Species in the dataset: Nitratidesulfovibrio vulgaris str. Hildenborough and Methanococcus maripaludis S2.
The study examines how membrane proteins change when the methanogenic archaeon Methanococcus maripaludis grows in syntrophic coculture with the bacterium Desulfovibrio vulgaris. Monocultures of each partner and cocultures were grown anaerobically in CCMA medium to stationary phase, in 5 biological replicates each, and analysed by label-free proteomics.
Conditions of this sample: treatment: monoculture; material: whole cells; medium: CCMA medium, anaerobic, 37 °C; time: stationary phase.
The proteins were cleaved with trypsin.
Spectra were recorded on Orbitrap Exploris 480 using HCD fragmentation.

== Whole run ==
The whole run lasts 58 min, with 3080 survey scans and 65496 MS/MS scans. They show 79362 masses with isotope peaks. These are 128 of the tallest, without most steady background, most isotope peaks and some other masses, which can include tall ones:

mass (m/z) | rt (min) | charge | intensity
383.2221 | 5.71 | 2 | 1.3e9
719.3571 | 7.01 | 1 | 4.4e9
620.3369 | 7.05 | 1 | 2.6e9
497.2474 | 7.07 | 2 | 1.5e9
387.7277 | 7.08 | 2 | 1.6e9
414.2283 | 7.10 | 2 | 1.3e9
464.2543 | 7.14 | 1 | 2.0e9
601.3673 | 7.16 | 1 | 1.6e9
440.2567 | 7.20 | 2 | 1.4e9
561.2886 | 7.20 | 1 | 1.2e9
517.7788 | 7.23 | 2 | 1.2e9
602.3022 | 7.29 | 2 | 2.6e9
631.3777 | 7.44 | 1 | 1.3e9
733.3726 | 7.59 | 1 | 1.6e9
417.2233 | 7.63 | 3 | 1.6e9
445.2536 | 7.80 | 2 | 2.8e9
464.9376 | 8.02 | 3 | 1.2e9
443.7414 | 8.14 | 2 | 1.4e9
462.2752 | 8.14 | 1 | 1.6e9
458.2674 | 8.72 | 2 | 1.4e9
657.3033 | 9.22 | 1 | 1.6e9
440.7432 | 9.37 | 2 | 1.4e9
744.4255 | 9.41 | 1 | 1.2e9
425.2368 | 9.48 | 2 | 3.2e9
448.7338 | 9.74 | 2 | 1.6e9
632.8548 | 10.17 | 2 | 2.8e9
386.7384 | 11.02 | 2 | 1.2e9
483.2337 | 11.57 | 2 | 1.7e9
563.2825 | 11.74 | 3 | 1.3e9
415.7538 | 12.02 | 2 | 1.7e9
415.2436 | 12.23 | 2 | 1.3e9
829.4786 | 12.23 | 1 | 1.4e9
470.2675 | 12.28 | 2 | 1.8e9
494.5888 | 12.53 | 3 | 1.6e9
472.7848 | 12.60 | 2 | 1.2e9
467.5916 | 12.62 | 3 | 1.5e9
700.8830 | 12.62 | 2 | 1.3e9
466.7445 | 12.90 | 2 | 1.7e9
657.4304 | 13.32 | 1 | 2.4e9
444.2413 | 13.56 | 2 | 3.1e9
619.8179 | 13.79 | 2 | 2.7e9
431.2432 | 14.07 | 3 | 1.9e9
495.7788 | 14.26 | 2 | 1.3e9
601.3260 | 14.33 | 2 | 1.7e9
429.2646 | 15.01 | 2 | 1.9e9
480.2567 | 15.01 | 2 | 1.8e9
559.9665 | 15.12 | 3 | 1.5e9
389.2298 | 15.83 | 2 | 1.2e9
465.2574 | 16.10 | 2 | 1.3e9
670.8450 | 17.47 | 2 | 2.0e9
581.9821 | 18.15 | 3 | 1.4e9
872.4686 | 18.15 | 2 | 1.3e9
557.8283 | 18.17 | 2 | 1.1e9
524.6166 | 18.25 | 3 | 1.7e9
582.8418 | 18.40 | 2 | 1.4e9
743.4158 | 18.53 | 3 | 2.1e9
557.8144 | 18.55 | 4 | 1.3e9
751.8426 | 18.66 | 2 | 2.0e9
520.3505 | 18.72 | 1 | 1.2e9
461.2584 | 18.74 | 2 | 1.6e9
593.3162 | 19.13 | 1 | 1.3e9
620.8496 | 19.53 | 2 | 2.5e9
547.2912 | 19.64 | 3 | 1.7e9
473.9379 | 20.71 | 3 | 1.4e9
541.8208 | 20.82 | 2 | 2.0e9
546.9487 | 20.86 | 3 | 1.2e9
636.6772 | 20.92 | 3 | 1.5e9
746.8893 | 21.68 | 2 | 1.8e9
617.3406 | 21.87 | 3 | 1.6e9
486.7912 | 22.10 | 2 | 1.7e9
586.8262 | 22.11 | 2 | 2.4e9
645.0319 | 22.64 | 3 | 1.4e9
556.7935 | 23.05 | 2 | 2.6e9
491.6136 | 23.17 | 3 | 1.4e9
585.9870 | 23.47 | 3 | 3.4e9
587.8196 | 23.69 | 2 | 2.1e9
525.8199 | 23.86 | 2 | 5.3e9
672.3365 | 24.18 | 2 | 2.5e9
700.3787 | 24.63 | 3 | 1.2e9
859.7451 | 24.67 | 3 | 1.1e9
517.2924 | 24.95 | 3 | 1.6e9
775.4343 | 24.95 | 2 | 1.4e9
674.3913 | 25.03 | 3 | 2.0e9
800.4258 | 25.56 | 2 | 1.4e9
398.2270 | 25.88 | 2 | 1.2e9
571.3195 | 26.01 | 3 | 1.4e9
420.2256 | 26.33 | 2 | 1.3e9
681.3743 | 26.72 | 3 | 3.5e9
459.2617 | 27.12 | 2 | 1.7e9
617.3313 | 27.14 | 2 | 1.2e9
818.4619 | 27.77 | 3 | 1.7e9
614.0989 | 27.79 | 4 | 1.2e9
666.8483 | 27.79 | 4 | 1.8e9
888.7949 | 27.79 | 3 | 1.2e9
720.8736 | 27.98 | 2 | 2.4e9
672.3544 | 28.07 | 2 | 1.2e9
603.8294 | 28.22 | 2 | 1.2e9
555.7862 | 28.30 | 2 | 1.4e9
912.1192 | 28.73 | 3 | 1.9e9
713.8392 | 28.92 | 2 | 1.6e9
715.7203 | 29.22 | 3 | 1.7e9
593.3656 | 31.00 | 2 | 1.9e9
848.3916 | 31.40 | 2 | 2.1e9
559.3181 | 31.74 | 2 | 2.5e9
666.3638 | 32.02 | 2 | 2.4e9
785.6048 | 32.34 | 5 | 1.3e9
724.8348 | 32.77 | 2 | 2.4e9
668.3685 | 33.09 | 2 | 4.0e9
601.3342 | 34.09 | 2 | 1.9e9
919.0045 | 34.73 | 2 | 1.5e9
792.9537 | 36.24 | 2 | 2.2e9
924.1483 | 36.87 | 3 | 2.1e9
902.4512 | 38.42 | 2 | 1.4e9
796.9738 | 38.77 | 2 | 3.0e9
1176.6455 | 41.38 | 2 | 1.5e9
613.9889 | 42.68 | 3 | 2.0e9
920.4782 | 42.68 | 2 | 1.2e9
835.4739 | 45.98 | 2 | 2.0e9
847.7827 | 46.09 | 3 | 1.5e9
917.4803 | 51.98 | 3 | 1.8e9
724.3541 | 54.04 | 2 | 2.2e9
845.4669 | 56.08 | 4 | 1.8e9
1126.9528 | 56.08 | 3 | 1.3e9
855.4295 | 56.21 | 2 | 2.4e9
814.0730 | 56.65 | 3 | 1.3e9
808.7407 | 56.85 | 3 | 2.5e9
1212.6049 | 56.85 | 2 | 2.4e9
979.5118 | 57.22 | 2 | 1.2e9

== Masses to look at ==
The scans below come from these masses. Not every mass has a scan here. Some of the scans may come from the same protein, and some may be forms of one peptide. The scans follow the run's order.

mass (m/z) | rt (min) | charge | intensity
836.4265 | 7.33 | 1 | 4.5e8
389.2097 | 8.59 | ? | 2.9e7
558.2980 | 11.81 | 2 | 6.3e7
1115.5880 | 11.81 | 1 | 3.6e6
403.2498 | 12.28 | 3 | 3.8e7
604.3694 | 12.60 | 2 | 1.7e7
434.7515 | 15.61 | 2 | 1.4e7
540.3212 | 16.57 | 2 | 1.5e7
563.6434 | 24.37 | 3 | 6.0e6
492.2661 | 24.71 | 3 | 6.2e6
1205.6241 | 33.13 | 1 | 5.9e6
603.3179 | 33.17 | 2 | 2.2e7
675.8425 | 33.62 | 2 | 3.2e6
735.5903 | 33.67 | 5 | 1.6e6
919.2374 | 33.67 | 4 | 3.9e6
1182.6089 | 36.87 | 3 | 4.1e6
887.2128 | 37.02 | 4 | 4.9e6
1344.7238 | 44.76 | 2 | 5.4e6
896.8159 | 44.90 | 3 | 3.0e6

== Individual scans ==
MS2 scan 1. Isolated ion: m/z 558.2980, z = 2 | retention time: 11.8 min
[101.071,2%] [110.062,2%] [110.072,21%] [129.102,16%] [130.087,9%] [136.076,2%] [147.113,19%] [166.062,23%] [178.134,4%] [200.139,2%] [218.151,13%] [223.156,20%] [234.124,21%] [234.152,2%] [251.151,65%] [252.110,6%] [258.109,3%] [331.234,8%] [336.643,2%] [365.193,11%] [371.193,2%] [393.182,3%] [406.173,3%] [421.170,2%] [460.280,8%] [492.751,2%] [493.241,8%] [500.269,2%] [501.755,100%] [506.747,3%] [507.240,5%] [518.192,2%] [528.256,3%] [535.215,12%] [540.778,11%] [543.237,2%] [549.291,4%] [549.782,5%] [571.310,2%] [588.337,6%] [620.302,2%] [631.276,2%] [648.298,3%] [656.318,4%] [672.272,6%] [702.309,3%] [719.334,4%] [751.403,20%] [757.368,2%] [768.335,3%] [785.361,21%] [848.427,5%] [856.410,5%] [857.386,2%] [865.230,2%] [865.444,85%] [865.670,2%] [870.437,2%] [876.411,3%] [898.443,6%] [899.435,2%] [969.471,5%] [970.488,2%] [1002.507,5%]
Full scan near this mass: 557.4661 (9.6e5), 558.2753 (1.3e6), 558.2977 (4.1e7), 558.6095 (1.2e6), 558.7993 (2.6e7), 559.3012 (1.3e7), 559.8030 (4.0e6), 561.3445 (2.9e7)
Fragment matches:
  147.11 y1 +K
  218.15 y2 +A
  331.23 y3 +L
  460.28 y4 +E
  588.34 y5 +Q
  751.40 y6 +Y
  865.44 y7 +N
  1002.51 y8 +H
  501.76 y8(2+)
  251.15 b2 +LH
  365.19 b3 +N
  528.26 b4 +Y
  656.32 b5 +Q
  785.36 b6 +E
  393.18 b6(2+)
  898.44 b7 +L
  969.47 b8 +A
  129.10 y1-18
  130.09 y1-17
  200.14 y2-18
  571.31 y5-17
  848.43 y7-17
  492.75 y8-18(2+)
  493.24 y8-17(2+)
  768.34 b6-17
  223.16 a2
  757.37 a6
  549.29 prec-18(2+)
  549.78 prec-17(2+)
  252.11 internal-HN
  258.11 internal-QE
  371.19 internal-QEL
  406.17 internal-NYQ
  421.17 internal-YQE
  535.22 internal-NYQE
  101.07 immonium Q
  110.07 immonium H
  136.08 immonium Y
Proposed peptide: LHNYQELAK, probability 99%
From: ATP/GTP-binding site motif A (P-loop):PUA domain:Queuine/other tRNA-ribosyltransferase:Uncharacterized domain 2 (MMP1595, Q6LWV9)

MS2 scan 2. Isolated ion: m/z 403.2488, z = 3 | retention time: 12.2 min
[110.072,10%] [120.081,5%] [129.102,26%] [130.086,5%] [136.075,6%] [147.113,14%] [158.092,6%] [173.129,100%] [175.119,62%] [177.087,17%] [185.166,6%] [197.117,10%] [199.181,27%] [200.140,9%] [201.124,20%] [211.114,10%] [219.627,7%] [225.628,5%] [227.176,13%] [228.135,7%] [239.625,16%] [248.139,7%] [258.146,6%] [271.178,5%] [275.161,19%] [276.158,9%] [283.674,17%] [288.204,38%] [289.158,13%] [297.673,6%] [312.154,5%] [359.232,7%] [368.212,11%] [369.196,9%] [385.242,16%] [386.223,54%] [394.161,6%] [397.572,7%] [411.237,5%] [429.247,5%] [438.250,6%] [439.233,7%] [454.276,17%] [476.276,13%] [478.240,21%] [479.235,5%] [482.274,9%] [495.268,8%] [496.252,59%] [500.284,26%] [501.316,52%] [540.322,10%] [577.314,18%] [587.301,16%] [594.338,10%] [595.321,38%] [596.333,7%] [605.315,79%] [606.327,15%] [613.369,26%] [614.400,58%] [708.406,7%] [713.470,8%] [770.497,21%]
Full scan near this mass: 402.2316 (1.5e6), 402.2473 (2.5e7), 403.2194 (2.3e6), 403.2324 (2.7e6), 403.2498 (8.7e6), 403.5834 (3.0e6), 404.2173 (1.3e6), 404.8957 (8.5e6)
Fragment matches:
  175.12 y1 +R
  288.20 y2 +I
  501.32 y4 +VN
  614.40 y5 +L
  713.47 y6 +V
  770.50 y7 +G
  454.28 y8(2+) +H
  540.32 y10(2+) +AT
  200.14 b2 +KA
  438.25 b4 +TH
  219.63 b4(2+)
  495.27 b5 +G
  248.14 b5(2+)
  594.34 b6 +V
  297.67 b6(2+)
  158.09 y1-17
  271.18 y2-17
  211.11 b4-17(2+)
  478.24 b5-17
  239.63 b5-17(2+)
  577.31 b6-17
  289.16 b6-17(2+)
  397.57 prec-17(3+)
  110.07 immonium H
Proposed peptide: KATHGVLVNIR, probability 98%
From: ATP/GTP-binding site motif A (P-loop):PUA domain:Queuine/other tRNA-ribosyltransferase:Uncharacterized domain 2 (MMP1595, Q6LWV9)
Probably co-isolated: KAQTAIVGTYR, charge 3, m/z 403.23; its peaks: b4 429.25, y3 439.23, y4 496.25, b5 500.28, y5 595.32, b6 613.37, y6 708.41

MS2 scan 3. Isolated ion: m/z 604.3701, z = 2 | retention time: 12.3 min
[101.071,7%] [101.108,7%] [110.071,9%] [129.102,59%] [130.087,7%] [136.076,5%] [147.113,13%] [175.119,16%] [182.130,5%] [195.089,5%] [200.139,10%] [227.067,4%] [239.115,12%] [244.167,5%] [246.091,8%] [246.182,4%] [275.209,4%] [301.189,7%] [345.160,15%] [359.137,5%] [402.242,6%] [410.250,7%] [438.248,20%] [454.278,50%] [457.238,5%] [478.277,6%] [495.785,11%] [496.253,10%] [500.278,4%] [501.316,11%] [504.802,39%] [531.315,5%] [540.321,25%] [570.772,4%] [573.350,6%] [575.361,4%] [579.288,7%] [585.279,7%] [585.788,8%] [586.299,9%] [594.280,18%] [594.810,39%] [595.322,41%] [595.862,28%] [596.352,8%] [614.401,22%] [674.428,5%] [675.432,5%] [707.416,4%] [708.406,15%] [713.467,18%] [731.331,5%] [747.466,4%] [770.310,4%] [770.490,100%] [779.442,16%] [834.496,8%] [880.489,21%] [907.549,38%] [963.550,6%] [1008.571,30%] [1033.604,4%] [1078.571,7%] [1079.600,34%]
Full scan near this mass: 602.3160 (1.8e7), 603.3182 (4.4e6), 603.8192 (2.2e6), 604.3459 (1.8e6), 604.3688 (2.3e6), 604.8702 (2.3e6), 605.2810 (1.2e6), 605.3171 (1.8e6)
The same neutral mass as scan 2, at another charge and at about the same time. The peaks in common include that scan's b4, y1, y4, y5, y6, y7, y8(2+) and y10(2+).
Fragment matches:
  175.12 y1 +R
  402.24 y3 +NI
  501.32 y4 +V
  614.40 y5 +L
  713.47 y6 +V
  770.49 y7 +G
  907.55 y8 +H
  454.28 y8(2+)
  504.80 y9(2+) +T
  540.32 y10(2+) +A
  200.14 b2 +KA
  301.19 b3 +T
  438.25 b4 +H
  707.42 b7 +GVL
  531.32 y10-18(2+)
  182.13 b2-18
  101.11 a1
  410.25 a4
  595.86 prec-17(2+)
  195.09 internal-HG
  239.12 internal-TH
  110.07 immonium H
Proposed peptide: KATHGVLVNIR, probability 99%
From: ATP/GTP-binding site motif A (P-loop):PUA domain:Queuine/other tRNA-ribosyltransferase:Uncharacterized domain 2 (MMP1595, Q6LWV9)
Probably co-isolated: KAQTAIVGTYR, charge 2, m/z 604.35; its peaks: y4 496.25, y5 595.32, y6 708.41, y7 779.44, y8 880.49

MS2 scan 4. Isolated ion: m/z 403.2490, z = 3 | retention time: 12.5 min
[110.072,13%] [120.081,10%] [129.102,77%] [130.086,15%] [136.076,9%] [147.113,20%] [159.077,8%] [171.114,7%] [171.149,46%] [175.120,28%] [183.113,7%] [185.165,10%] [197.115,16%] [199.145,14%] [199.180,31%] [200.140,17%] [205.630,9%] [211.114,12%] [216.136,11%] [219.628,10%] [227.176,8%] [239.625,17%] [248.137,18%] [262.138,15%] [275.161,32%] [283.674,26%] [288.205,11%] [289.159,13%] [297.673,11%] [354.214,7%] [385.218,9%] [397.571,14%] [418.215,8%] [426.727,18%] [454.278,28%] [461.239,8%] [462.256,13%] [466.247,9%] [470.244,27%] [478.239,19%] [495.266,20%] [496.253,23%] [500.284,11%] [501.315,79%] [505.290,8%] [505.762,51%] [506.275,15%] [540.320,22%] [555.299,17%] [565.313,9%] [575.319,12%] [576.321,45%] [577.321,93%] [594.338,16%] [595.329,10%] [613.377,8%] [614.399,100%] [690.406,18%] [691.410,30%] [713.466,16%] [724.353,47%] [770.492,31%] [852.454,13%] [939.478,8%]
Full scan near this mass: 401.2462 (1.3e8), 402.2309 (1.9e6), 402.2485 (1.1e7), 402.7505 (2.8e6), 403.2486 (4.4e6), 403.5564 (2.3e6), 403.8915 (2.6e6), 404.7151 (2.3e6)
Same neutral mass as scan 3, at another charge and at about the same time. Shared peaks include that scan's b2, y1, y4, y5, y6, y7, y8(2+) and y10(2+).
Fragment matches:
  175.12 y1 +R
  288.21 y2 +I
  501.32 y4 +VN
  614.40 y5 +L
  713.47 y6 +V
  770.49 y7 +G
  454.28 y8(2+) +H
  540.32 y10(2+) +AT
  200.14 b2 +KA
  219.63 b4(2+) +TH
  495.27 b5 +G
  248.14 b5(2+)
  594.34 b6 +V
  297.67 b6(2+)
  354.21 b7(2+) +L
  385.22 y3-17
  183.11 b2-17
  211.11 b4-17(2+)
  478.24 b5-17
  239.63 b5-17(2+)
  576.32 b6-18
  289.16 b6-17(2+)
  397.57 prec-17(3+)
  110.07 immonium H
Proposed peptide: KATHGVLVNIR, probability 99%
From: ATP/GTP-binding site motif A (P-loop):PUA domain:Queuine/other tRNA-ribosyltransferase:Uncharacterized domain 2 (MMP1595, Q6LWV9)

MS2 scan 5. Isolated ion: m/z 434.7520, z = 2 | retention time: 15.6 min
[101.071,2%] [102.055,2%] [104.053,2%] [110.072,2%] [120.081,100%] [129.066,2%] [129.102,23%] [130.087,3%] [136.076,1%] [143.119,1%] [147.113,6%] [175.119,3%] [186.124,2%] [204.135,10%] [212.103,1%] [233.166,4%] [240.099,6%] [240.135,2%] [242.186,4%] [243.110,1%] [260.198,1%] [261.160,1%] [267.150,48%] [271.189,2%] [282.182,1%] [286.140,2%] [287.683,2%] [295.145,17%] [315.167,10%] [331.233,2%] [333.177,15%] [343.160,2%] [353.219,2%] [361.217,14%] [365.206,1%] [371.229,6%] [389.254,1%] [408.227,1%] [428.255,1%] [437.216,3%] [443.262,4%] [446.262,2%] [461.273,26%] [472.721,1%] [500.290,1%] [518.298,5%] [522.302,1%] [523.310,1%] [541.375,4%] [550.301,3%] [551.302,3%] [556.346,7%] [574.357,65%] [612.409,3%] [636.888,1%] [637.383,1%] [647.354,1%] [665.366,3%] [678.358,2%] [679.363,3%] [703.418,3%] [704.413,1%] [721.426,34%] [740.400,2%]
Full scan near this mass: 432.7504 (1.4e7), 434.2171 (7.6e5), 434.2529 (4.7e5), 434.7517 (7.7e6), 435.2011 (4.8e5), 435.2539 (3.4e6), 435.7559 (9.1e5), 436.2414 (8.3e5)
Fragment matches:
  147.11 y1 +K
  204.14 y2 +G
  333.18 y3 +E
  461.27 y4 +K
  574.36 y5 +I
  287.68 y5(2+)
  721.43 y6 +F
  361.22 y6(2+)
  295.15 b2 +FF
  408.23 b3 +I
  665.37 b5 +KE
  129.10 y1-18
  130.09 y1-17
  186.12 y2-18
  315.17 y3-18
  443.26 y4-18
  556.35 y5-18
  703.42 y6-18
  647.35 b5-18
  267.15 a2
  233.17 internal-FI-28
  242.19 internal-IK
  261.16 internal-FI
  353.22 internal-IKE-18
  371.23 internal-IKE
  389.25 internal-FIK
  518.30 internal-FIKE
  102.06 immonium E
  120.08 immonium F
Proposed peptide: FFIKEGK, probability 99%
From: ATP/GTP-binding site motif A (P-loop):PUA domain:Queuine/other tRNA-ribosyltransferase:Uncharacterized domain 2 (MMP1595, Q6LWV9)

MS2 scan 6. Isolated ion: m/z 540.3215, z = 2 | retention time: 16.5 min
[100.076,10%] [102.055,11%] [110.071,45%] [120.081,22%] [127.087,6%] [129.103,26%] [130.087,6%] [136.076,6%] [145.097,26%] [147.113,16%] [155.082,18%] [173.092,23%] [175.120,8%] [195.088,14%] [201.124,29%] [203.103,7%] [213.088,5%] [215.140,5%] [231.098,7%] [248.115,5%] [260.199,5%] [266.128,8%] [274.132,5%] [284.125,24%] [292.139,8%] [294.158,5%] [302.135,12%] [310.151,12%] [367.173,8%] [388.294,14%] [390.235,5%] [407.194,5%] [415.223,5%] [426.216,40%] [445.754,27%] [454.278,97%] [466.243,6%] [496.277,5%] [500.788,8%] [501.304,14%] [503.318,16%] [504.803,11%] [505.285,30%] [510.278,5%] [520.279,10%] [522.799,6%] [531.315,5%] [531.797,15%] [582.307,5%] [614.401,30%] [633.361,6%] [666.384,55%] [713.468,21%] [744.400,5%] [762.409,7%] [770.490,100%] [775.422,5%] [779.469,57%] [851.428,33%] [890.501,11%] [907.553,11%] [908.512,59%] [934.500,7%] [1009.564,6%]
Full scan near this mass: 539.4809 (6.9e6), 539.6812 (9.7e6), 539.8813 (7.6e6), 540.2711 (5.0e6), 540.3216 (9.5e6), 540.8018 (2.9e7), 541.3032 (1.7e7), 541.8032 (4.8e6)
Compared with scan 2, this peptide measures about 128.10 Da lighter. The peaks in common include scan 2's y1, y5, y6, y7 and y8(2+). Shifted by that mass: scan 2's b4 to 310.15 (b3 here), b5 to 367.17 (b4 here), b6 to 466.24 (b5 here).
Fragment matches:
  175.12 y1 +R
  614.40 y5
  713.47 y6 +V
  770.49 y7 +G
  907.55 y8 +H
  454.28 y8(2+)
  504.80 y9(2+) +T
  173.09 b2 +AT
  310.15 b3 +H
  367.17 b4 +G
  466.24 b5 +V
  155.08 b2-18
  292.14 b3-18
  145.10 a2
  531.32 prec-18(2+)
  294.16 internal-HGV
  110.07 immonium H
Proposed peptide: ATHGVLVNIR, probability 99%
From: ATP/GTP-binding site motif A (P-loop):PUA domain:Queuine/other tRNA-ribosyltransferase:Uncharacterized domain 2 (MMP1595, Q6LWV9)
Probably co-isolated: ATELYDKLK, charge 2, m/z 540.80; its peaks: y1 147.11, y2 260.20, b3 302.14, y3 388.29, b4 415.22, y4 503.32, y5 666.38, y6 779.47, y7 908.51, y8 1009.56

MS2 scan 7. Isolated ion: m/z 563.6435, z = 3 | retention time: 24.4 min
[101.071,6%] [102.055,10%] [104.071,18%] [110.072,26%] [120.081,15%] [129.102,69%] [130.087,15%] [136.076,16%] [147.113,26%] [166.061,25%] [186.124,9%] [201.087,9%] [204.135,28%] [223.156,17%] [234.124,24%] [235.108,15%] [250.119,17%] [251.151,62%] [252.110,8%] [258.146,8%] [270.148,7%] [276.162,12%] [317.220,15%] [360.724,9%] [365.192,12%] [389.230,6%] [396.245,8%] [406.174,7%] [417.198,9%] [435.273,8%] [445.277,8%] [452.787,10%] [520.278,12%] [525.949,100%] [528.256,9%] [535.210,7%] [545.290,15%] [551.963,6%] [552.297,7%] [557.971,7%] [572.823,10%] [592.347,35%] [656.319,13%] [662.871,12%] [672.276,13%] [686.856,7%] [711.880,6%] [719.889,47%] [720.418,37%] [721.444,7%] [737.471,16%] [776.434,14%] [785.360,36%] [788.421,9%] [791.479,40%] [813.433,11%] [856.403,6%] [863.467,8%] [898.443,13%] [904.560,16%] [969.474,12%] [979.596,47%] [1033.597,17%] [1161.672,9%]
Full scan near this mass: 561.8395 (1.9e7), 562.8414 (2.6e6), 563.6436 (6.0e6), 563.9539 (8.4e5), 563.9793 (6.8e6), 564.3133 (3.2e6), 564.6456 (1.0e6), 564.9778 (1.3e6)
Compared with scan 1, this peptide measures about 573.33 Da heavier. Shared peaks include scan 1's b2, b3, b4, b5, b6, b7, b8 and y1. Shifted by that mass, divided by the ion's charge: that scan's y2 to 791.48 (y7 here), y3 to 904.56 (y8 here), y4 to 1033.60 (y9 here), y5 to 1161.67 (y10 here), y8(2+) to 788.42 (y13(2+) here).
Fragment matches:
  147.11 y1 +K
  204.14 y2 +G
  317.22 y3 +L
  445.28 y4 +Q
  592.35 y5 +F
  360.72 y6(2+) +K
  791.48 y7 +A
  396.25 y7(2+)
  904.56 y8 +L
  452.79 y8(2+)
  1033.60 y9 +E
  1161.67 y10 +Q
  662.87 y11(2+) +Y
  719.89 y12(2+) +N
  788.42 y13(2+) +H
  525.95 y13(3+)
  251.15 b2 +LH
  365.19 b3 +N
  528.26 b4 +Y
  656.32 b5 +Q
  785.36 b6 +E
  898.44 b7 +L
  969.47 b8 +A
  686.86 b11(2+) +KFQ
  129.10 y1-18
  130.09 y1-17
  186.12 y2-18
  572.82 y10-17(2+)
  223.16 a2
  557.97 prec-17(3+)
  252.11 internal-HN
  406.17 internal-NYQ
  101.07 immonium Q
  102.06 immonium E
  110.07 immonium H
  120.08 immonium F
  136.08 immonium Y
Proposed peptide: LHNYQELAKFQLGK, probability 99%
From: ATP/GTP-binding site motif A (P-loop):PUA domain:Queuine/other tRNA-ribosyltransferase:Uncharacterized domain 2 (MMP1595, Q6LWV9)

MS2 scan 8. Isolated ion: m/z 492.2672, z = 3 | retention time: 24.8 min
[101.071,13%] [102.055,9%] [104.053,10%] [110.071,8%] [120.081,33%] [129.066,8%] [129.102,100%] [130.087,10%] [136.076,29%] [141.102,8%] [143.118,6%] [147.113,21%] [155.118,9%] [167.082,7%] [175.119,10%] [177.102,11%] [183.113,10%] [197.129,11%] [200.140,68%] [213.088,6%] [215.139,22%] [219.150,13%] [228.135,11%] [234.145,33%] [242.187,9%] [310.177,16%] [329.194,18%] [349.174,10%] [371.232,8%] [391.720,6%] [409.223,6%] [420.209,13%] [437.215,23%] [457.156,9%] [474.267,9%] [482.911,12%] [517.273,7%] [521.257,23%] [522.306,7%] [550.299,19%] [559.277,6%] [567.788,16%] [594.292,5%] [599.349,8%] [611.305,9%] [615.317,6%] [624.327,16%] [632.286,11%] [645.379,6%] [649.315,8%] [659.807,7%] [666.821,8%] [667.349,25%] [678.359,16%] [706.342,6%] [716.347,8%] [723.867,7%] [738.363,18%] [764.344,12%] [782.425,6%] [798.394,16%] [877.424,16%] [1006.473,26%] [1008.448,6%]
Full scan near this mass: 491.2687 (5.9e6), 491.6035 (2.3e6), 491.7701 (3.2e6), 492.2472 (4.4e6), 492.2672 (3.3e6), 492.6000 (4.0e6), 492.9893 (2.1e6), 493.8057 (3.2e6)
Fragment matches:
  147.11 y1 +K
  234.15 y2 +S
  349.17 y3 +D
  420.21 y4 +A
  521.26 y5 +T
  649.32 y6 +Q
  764.34 y7 +D
  877.42 y8 +L
  1006.47 y9 +E
  567.79 y10(2+) +K
  624.33 y11(2+) +L
  228.14 b2 +NI
  129.10 y1-18
  130.09 y1-17
  632.29 y6-17
  559.28 y10-17(2+)
  615.32 y11-18(2+)
  200.14 a2
  371.23 internal-LKE
  101.07 immonium Q
  102.06 immonium E
Proposed peptide: NILKELDQTADSK, probability 99%
From: ATP/GTP-binding site motif A (P-loop):PUA domain:Queuine/other tRNA-ribosyltransferase:Uncharacterized domain 2 (MMP1595, Q6LWV9)

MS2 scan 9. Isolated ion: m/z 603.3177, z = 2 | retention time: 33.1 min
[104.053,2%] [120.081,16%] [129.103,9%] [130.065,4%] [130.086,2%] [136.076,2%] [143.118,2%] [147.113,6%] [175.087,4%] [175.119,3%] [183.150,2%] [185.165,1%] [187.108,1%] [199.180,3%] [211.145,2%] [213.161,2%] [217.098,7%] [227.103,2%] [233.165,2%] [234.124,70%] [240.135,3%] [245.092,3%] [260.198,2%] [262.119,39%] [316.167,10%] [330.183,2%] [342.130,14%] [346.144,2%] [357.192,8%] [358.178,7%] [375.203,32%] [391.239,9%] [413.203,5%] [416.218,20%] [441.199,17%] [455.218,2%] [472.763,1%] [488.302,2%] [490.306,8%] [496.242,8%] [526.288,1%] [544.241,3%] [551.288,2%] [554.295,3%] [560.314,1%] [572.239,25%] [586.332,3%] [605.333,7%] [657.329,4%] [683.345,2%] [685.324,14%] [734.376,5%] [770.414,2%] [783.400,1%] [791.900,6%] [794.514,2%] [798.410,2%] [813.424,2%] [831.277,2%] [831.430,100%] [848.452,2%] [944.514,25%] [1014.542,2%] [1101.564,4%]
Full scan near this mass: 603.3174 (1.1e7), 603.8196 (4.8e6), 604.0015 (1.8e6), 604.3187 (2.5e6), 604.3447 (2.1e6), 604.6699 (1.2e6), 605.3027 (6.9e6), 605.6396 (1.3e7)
Fragment matches:
  147.11 y1 +K
  260.20 y2 +I
  391.24 y3 +M
  490.31 y4 +V
  605.33 y5 +D
  734.38 y6 +E
  831.43 y7 +P
  416.22 y7(2+)
  944.51 y8 +L
  472.76 y8(2+)
  262.12 b2 +NF
  375.20 b3 +L
  129.10 y1-18
  130.09 y1-17
  813.42 y7-18
  245.09 b2-17
  357.19 b3-18
  358.18 b3-17
  234.12 a2
  183.15 internal-LP-28
  211.15 internal-LP
  227.10 internal-PE
  342.13 internal-PED
  346.14 internal-DVM
  441.20 internal-PEDV
  455.22 internal-LPED
  572.24 internal-PEDVM
  685.32 internal-PEDVMI
  104.05 immonium M
  120.08 immonium F
Proposed peptide: NFLPEDVMIK, probability 99%
From: ATP/GTP-binding site motif A (P-loop):PUA domain:Queuine/other tRNA-ribosyltransferase:Uncharacterized domain 2 (MMP1595, Q6LWV9)

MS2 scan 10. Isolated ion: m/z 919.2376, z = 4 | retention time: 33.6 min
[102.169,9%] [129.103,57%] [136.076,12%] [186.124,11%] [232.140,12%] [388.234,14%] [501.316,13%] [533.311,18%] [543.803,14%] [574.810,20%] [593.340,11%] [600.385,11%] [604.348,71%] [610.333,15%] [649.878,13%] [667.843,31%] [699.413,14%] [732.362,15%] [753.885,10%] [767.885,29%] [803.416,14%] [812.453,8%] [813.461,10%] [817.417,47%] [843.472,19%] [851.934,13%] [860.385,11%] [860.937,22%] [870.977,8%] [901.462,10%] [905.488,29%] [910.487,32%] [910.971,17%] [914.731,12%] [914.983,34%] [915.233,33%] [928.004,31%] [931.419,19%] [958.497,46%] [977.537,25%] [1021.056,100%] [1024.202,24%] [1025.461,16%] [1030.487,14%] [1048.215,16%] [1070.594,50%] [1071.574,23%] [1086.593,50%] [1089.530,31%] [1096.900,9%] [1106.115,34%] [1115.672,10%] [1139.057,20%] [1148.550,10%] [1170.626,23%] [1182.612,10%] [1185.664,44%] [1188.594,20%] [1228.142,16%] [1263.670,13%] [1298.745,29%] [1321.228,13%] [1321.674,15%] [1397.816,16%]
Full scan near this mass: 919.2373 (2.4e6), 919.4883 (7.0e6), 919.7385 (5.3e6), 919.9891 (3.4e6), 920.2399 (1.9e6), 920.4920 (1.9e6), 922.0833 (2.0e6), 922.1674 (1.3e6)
Fragment matches:
  232.14 y2 +GR
  388.23 y4 +GV
  501.32 y5 +L
  600.39 y6 +V
  843.47 y8 +NE
  958.50 y9 +D
  1086.59 y10 +K
  543.80 y10(2+)
  1185.66 y11 +V
  593.34 y11(2+)
  1298.75 y12 +I
  649.88 y12(2+)
  1397.82 y13 +V
  699.41 y13(2+)
  813.46 y15(2+) +EV
  870.98 y16(2+) +D
  928.00 y17(2+) +N
  977.54 y18(2+) +V
  1021.06 y19(2+) +S
  1070.59 y20(2+) +V
  1106.12 y21(2+) +A
  1170.63 y22(2+) +E
  1228.14 y23(2+) +D
  1263.67 y24(2+) +A
  1024.20 y29(3+)
  1096.90 y31(3+) +FA
  1182.61 y34(3+) +GSL
  186.12 b2 +KG
  533.31 b5 +SLF
  604.35 b6 +A
  905.49 b9 +PGF
  574.81 b11(2+) +KD
  610.33 b12(2+) +A
  667.84 b13(2+) +D
  732.36 b14(2+) +E
  767.89 b15(2+) +A
  817.42 b16(2+) +V
  860.94 b17(2+) +S
  1089.53 b21(2+)
  1139.06 b22(2+) +V
  1188.59 b23(2+) +V
  851.93 b17-18(2+)
  901.46 b18-18(2+)
  914.73 prec-18(4+)
  914.98 prec-17(4+)
  915.23 prec-17(4+)+i
Proposed peptide: KGSLFAPGFKDADEAVSVNDEVVIVKDNEVLGVGR, probability 99%
From: ATP/GTP-binding site motif A (P-loop):PUA domain:Queuine/other tRNA-ribosyltransferase:Uncharacterized domain 2 (MMP1595, Q6LWV9)

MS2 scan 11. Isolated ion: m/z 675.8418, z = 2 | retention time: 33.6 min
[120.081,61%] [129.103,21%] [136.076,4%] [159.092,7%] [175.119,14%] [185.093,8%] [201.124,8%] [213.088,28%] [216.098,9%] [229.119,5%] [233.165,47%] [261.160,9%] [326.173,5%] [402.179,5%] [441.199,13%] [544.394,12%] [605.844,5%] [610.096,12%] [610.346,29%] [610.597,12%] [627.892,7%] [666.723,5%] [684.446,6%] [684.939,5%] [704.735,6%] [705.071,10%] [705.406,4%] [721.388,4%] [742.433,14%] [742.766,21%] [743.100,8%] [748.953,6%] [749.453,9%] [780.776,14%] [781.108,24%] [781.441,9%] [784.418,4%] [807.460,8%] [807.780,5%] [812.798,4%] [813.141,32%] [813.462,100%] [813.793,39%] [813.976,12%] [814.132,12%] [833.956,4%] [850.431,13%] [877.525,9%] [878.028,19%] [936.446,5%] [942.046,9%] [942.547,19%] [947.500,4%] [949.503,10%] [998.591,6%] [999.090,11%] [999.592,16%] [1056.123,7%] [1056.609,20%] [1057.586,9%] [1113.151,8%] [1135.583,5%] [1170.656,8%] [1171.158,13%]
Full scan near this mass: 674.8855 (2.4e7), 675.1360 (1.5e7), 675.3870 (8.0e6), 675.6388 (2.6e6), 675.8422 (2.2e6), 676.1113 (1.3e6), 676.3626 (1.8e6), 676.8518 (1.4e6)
Fragment matches:
  721.39 y6
  850.43 y7 +E
  949.50 y8 +V
  1135.58 y9 +W
  216.10 b2 +TN
  402.18 b3 +W
  129.10 y1-18
  120.08 immonium F
  159.09 immonium W
Proposed peptide: TNWVEVDFNVK, probability 90%
From: ATP/GTP-binding site motif A (P-loop):PUA domain:Queuine/other tRNA-ribosyltransferase:Uncharacterized domain 2 (MMP1595, Q6LWV9)

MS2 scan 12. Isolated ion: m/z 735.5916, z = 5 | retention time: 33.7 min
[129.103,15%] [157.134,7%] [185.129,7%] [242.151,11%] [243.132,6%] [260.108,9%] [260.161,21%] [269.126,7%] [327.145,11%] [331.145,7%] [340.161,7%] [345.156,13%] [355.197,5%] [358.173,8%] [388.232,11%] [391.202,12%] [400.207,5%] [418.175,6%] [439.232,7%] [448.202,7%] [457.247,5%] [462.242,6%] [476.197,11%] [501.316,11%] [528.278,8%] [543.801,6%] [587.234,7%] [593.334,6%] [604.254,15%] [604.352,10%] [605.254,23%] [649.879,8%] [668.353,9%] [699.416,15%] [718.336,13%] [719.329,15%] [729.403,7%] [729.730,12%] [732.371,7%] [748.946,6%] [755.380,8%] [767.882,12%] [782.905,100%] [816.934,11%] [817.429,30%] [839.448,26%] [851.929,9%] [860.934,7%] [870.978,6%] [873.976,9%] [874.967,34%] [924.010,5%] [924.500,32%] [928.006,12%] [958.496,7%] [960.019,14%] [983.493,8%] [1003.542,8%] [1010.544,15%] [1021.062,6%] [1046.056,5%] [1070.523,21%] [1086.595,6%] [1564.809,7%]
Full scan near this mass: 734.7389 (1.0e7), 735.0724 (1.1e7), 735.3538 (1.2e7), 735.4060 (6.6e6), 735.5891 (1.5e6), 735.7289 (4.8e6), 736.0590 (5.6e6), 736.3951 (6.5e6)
Same neutral mass as scan 10, at another charge and at about the same time. Shared peaks include scan 10's y10, y10(2+), y11(2+), y12(2+), y13(2+), y16(2+), y17(2+) and y19(2+).
Fragment matches:
  388.23 y4
  501.32 y5 +L
  958.50 y9
  1086.60 y10 +K
  543.80 y10(2+)
  593.33 y11(2+) +V
  649.88 y12(2+) +I
  699.42 y13(2+) +V
  748.95 y14(2+) +V
  870.98 y16(2+) +DE
  928.01 y17(2+) +N
  1021.06 y19(2+) +SV
  604.35 b6
  732.37 b14(2+)
  767.88 b15(2+) +A
  817.43 b16(2+) +V
  860.93 b17(2+) +S
  851.93 b17-18(2+)
  358.17 internal-KDN
  391.20 internal-FKD
Proposed peptide: KGSLFAPGFKDADEAVSVNDEVVIVKDNEVLGVGR, probability 90%
From: ATP/GTP-binding site motif A (P-loop):PUA domain:Queuine/other tRNA-ribosyltransferase:Uncharacterized domain 2 (MMP1595, Q6LWV9)

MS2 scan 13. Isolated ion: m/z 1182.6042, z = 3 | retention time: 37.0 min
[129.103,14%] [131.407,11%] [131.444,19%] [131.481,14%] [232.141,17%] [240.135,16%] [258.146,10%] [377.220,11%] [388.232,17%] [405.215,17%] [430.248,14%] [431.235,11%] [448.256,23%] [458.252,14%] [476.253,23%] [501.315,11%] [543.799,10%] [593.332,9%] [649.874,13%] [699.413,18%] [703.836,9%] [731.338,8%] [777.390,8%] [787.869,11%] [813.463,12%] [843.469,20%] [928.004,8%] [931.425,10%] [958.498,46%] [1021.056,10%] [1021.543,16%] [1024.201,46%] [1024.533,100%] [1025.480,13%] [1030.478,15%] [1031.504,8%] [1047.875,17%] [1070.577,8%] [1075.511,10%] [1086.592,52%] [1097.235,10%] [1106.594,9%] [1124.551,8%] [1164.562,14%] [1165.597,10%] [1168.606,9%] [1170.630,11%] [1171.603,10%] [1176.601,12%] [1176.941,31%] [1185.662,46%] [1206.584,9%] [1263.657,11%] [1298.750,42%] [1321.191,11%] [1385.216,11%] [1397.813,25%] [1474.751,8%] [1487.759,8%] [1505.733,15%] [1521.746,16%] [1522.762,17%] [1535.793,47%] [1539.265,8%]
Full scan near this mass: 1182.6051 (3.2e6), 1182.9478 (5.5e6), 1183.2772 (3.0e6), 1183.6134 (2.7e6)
Compared with scan 10, this peptide measures about 128.13 Da lighter. Recurring here: that scan's y13, y13(2+), y15(2+), y17(2+), y19(2+), y20(2+), y22(2+) and y24(2+). Moved by the same mass, divided by the ion's charge: that scan's b15(2+) to 703.84 (b14(2+) here), b21(2+) to 1025.48 (b20(2+) here), b23(2+) to 1124.55 (b22(2+) here).
Fragment matches:
  232.14 y2 +GR
  388.23 y4 +GV
  501.32 y5 +L
  843.47 y8 +NEV
  958.50 y9 +D
  1086.59 y10 +K
  543.80 y10(2+)
  1185.66 y11 +V
  593.33 y11(2+)
  1298.75 y12 +I
  649.87 y12(2+)
  1397.81 y13 +V
  699.41 y13(2+)
  813.46 y15(2+) +EV
  928.00 y17(2+) +ND
  1021.06 y19(2+) +SV
  1070.58 y20(2+) +V
  1170.63 y22(2+) +EA
  1263.66 y24(2+) +AD
  1321.19 y25(2+) +D
  1385.22 y26(2+) +K
  1535.79 y29(2+) +PGF
  258.15 b3 +GSL
  405.22 b4 +F
  476.25 b5 +A
  777.39 b8 +PGF
  1206.58 b12
  703.84 b14(2+) +EA
  1505.73 b15 +V
  1025.48 b20(2+)
  1124.55 b22(2+) +VV
  240.14 b3-18
  787.87 b16-18(2+)
  377.22 a4
  448.26 a5
  1176.60 prec-18(3+)
  1176.94 prec-17(3+)
  430.25 internal-PGFK
Proposed peptide: GSLFAPGFKDADEAVSVNDEVVIVKDNEVLGVGR, probability 90%
From: ATP/GTP-binding site motif A (P-loop):PUA domain:Queuine/other tRNA-ribosyltransferase:Uncharacterized domain 2 (MMP1595, Q6LWV9)

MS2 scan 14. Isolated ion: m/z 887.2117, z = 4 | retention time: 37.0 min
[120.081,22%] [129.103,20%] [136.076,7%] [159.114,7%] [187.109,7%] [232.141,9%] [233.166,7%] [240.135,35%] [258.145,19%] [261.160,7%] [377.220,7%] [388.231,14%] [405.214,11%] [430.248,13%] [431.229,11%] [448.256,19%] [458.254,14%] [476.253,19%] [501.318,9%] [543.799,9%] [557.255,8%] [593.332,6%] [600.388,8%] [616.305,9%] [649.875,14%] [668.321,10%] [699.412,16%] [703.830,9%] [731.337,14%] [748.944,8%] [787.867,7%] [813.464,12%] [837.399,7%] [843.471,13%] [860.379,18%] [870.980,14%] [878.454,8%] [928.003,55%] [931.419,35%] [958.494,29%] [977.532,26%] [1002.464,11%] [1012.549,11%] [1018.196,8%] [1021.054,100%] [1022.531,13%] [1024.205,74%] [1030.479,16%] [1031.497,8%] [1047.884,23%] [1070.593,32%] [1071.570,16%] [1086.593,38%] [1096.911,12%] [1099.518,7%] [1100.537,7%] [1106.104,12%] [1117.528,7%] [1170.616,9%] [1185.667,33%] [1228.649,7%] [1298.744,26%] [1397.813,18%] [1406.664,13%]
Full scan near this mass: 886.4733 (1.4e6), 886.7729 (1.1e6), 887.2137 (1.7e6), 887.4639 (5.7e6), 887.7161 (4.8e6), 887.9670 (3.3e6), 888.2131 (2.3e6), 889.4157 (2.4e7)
Same neutral mass as scan 13, at another charge and at about the same time. Shared peaks include that scan's y12(2+), y13, y13(2+), y15(2+), y17(2+), y19(2+), y20(2+) and y22(2+).
Fragment matches:
  232.14 y2 +GR
  388.23 y4 +GV
  501.32 y5 +L
  600.39 y6 +V
  843.47 y8 +NE
  958.49 y9 +D
  1086.59 y10 +K
  543.80 y10(2+)
  1185.67 y11 +V
  593.33 y11(2+)
  1298.74 y12 +I
  649.88 y12(2+)
  1397.81 y13 +V
  699.41 y13(2+)
  748.94 y14(2+) +V
  813.46 y15(2+) +E
  870.98 y16(2+) +D
  928.00 y17(2+) +N
  977.53 y18(2+) +V
  1021.05 y19(2+) +S
  1070.59 y20(2+) +V
  1106.10 y21(2+) +A
  1170.62 y22(2+) +E
  1024.21 y29(3+)
  1047.88 y30(3+) +A
  1096.91 y31(3+) +F
  258.15 b3 +GSL
  405.21 b4 +F
  476.25 b5 +A
  668.32 b13(2+)
  1406.66 b14 +A
  703.83 b14(2+)
  1012.55 y19-17(2+)
  240.14 b3-18
  377.22 a4
  448.26 a5
  159.11 internal-VS-28
  187.11 internal-VS
  233.17 internal-LF-28
  261.16 internal-LF
  430.25 internal-PGFK
  120.08 immonium F
Proposed peptide: GSLFAPGFKDADEAVSVNDEVVIVKDNEVLGVGR, probability 99%
From: ATP/GTP-binding site motif A (P-loop):PUA domain:Queuine/other tRNA-ribosyltransferase:Uncharacterized domain 2 (MMP1595, Q6LWV9)

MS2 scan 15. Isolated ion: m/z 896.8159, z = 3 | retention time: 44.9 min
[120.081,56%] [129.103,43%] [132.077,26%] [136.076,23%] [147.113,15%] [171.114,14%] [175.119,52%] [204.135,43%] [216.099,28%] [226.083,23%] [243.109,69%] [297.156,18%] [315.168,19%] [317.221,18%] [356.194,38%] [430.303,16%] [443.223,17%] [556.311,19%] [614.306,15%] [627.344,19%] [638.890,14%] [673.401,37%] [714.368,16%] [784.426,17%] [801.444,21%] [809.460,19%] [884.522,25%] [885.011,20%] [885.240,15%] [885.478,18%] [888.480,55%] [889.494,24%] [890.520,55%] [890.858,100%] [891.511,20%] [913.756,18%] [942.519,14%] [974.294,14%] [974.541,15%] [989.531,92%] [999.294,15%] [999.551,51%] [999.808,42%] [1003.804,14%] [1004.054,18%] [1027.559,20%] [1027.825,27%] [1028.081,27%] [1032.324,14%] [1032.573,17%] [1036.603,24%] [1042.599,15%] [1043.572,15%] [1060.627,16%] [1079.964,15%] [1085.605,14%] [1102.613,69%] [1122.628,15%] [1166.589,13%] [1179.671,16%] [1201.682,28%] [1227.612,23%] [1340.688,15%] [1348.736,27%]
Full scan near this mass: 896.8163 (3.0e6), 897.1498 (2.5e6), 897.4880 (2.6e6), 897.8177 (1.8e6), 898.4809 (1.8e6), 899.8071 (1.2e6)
Fragment matches:
  147.11 y1 +K
  204.14 y2 +G
  317.22 y3 +L
  430.30 y4 +L
  801.44 y8
  888.48 y9 +S
  989.53 y10 +T
  1102.61 y11 +L
  1201.68 y12 +V
  1348.74 y13 +F
  216.10 b2 +NT
  315.17 b3 +V
  443.22 b4 +Q
  556.31 b5 +L
  627.34 b6 +A
  1227.61 b12
  1340.69 b13 +L
  129.10 y1-18
  784.43 y8-17
  297.16 b3-18
  809.46 b8-18
  171.11 internal-GL
  243.11 internal-QGG
  120.08 immonium F
Proposed peptide: NTVQLASINDNGLFVLTSQGGELLGK, probability 99%
From: ATP/GTP-binding site motif A (P-loop):PUA domain:Queuine/other tRNA-ribosyltransferase:Uncharacterized domain 2 (MMP1595, Q6LWV9)

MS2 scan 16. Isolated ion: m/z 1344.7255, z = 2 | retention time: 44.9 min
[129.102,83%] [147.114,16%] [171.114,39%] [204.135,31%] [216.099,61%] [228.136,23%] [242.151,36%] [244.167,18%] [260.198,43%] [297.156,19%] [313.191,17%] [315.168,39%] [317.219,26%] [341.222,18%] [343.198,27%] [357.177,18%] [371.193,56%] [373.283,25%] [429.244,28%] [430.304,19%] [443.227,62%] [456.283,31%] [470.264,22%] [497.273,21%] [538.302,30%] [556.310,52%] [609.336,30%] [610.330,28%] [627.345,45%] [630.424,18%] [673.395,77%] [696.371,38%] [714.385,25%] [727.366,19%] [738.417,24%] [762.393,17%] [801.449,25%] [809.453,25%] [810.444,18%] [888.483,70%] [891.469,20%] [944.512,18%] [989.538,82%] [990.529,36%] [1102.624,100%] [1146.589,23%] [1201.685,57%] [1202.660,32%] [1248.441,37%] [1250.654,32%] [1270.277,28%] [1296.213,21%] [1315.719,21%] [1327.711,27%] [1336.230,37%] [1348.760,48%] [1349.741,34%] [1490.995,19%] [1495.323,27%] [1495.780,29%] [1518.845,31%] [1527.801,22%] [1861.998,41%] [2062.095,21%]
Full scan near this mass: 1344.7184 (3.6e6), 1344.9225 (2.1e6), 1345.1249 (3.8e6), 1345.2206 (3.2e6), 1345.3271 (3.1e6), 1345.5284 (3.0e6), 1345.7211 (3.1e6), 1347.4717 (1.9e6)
The same neutral mass as scan 15, at another charge and at about the same time. The peaks in common include scan 15's y3, y4, y8, y9, y10, y11, y12 and y13.
Fragment matches:
  147.11 y1 +K
  204.14 y2 +G
  317.22 y3 +L
  430.30 y4 +L
  673.40 y7 +GGE
  801.45 y8 +Q
  888.48 y9 +S
  989.54 y10 +T
  1102.62 y11 +L
  1201.69 y12 +V
  1348.76 y13 +F
  1518.85 y15 +GL
  1862.00 y18 +NDN
  2062.10 y20 +SI
  216.10 b2 +NT
  315.17 b3 +V
  443.23 b4 +Q
  556.31 b5 +L
  627.35 b6 +A
  714.39 b7 +S
  129.10 y1-18
  297.16 b3-18
  538.30 b5-18
  609.34 b6-18
  610.33 b6-17
  696.37 b7-18
  809.45 b8-18
  810.44 b8-17
  171.11 internal-GL
  228.14 internal-VQ
  242.15 internal-QL
  341.22 internal-VQL
  357.18 internal-GGEL
Proposed peptide: NTVQLASINDNGLFVLTSQGGELLGK, probability 99%
From: ATP/GTP-binding site motif A (P-loop):PUA domain:Queuine/other tRNA-ribosyltransferase:Uncharacterized domain 2 (MMP1595, Q6LWV9)

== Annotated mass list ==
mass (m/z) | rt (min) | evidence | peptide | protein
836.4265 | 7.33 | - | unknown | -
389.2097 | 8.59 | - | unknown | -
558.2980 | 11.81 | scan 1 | LHNYQELAK | ATP/GTP-binding site motif A (P-loop):PUA domain:Queuine/other tRNA-ribosyltransferase:Uncharacterized domain 2 (Q6LWV9)
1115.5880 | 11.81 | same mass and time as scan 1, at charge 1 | LHNYQELAK | ATP/GTP-binding site motif A (P-loop):PUA domain:Queuine/other tRNA-ribosyltransferase:Uncharacterized domain 2 (Q6LWV9)
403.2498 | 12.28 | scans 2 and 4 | KATHGVLVNIR | ATP/GTP-binding site motif A (P-loop):PUA domain:Queuine/other tRNA-ribosyltransferase:Uncharacterized domain 2 (Q6LWV9)
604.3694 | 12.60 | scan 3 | KATHGVLVNIR | ATP/GTP-binding site motif A (P-loop):PUA domain:Queuine/other tRNA-ribosyltransferase:Uncharacterized domain 2 (Q6LWV9)
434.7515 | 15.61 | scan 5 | FFIKEGK | ATP/GTP-binding site motif A (P-loop):PUA domain:Queuine/other tRNA-ribosyltransferase:Uncharacterized domain 2 (Q6LWV9)
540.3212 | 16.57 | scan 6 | ATHGVLVNIR | ATP/GTP-binding site motif A (P-loop):PUA domain:Queuine/other tRNA-ribosyltransferase:Uncharacterized domain 2 (Q6LWV9)
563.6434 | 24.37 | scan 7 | LHNYQELAKFQLGK | ATP/GTP-binding site motif A (P-loop):PUA domain:Queuine/other tRNA-ribosyltransferase:Uncharacterized domain 2 (Q6LWV9)
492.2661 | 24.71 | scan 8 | NILKELDQTADSK | ATP/GTP-binding site motif A (P-loop):PUA domain:Queuine/other tRNA-ribosyltransferase:Uncharacterized domain 2 (Q6LWV9)
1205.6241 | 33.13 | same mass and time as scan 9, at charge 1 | NFLPEDVMIK | ATP/GTP-binding site motif A (P-loop):PUA domain:Queuine/other tRNA-ribosyltransferase:Uncharacterized domain 2 (Q6LWV9)
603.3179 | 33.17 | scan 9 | NFLPEDVMIK | ATP/GTP-binding site motif A (P-loop):PUA domain:Queuine/other tRNA-ribosyltransferase:Uncharacterized domain 2 (Q6LWV9)
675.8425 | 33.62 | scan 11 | TNWVEVDFNVK | ATP/GTP-binding site motif A (P-loop):PUA domain:Queuine/other tRNA-ribosyltransferase:Uncharacterized domain 2 (Q6LWV9)
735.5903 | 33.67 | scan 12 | KGSLFAPGFKDADEAVSVNDEVVIVKDNEVLGVGR | ATP/GTP-binding site motif A (P-loop):PUA domain:Queuine/other tRNA-ribosyltransferase:Uncharacterized domain 2 (Q6LWV9)
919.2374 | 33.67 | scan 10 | KGSLFAPGFKDADEAVSVNDEVVIVKDNEVLGVGR | ATP/GTP-binding site motif A (P-loop):PUA domain:Queuine/other tRNA-ribosyltransferase:Uncharacterized domain 2 (Q6LWV9)
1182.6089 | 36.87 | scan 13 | GSLFAPGFKDADEAVSVNDEVVIVKDNEVLGVGR | ATP/GTP-binding site motif A (P-loop):PUA domain:Queuine/other tRNA-ribosyltransferase:Uncharacterized domain 2 (Q6LWV9)
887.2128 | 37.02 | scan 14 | GSLFAPGFKDADEAVSVNDEVVIVKDNEVLGVGR | ATP/GTP-binding site motif A (P-loop):PUA domain:Queuine/other tRNA-ribosyltransferase:Uncharacterized domain 2 (Q6LWV9)
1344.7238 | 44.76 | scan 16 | NTVQLASINDNGLFVLTSQGGELLGK | ATP/GTP-binding site motif A (P-loop):PUA domain:Queuine/other tRNA-ribosyltransferase:Uncharacterized domain 2 (Q6LWV9)
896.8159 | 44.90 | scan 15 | NTVQLASINDNGLFVLTSQGGELLGK | ATP/GTP-binding site motif A (P-loop):PUA domain:Queuine/other tRNA-ribosyltransferase:Uncharacterized domain 2 (Q6LWV9)

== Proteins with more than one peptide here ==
- Scans 1, 2, 3, 4, 5, 6, 7, 8, 9, 10, 11, 12, 13, 14, 15 and 16: 11 peptides of ATP/GTP-binding site motif A (P-loop):PUA domain:Queuine/other tRNA-ribosyltransferase:Uncharacterized domain 2 (MMP1595, Q6LWV9). These scans cover residues 389-401, 408-431, 437-515 and 525-535 of its 538 residues.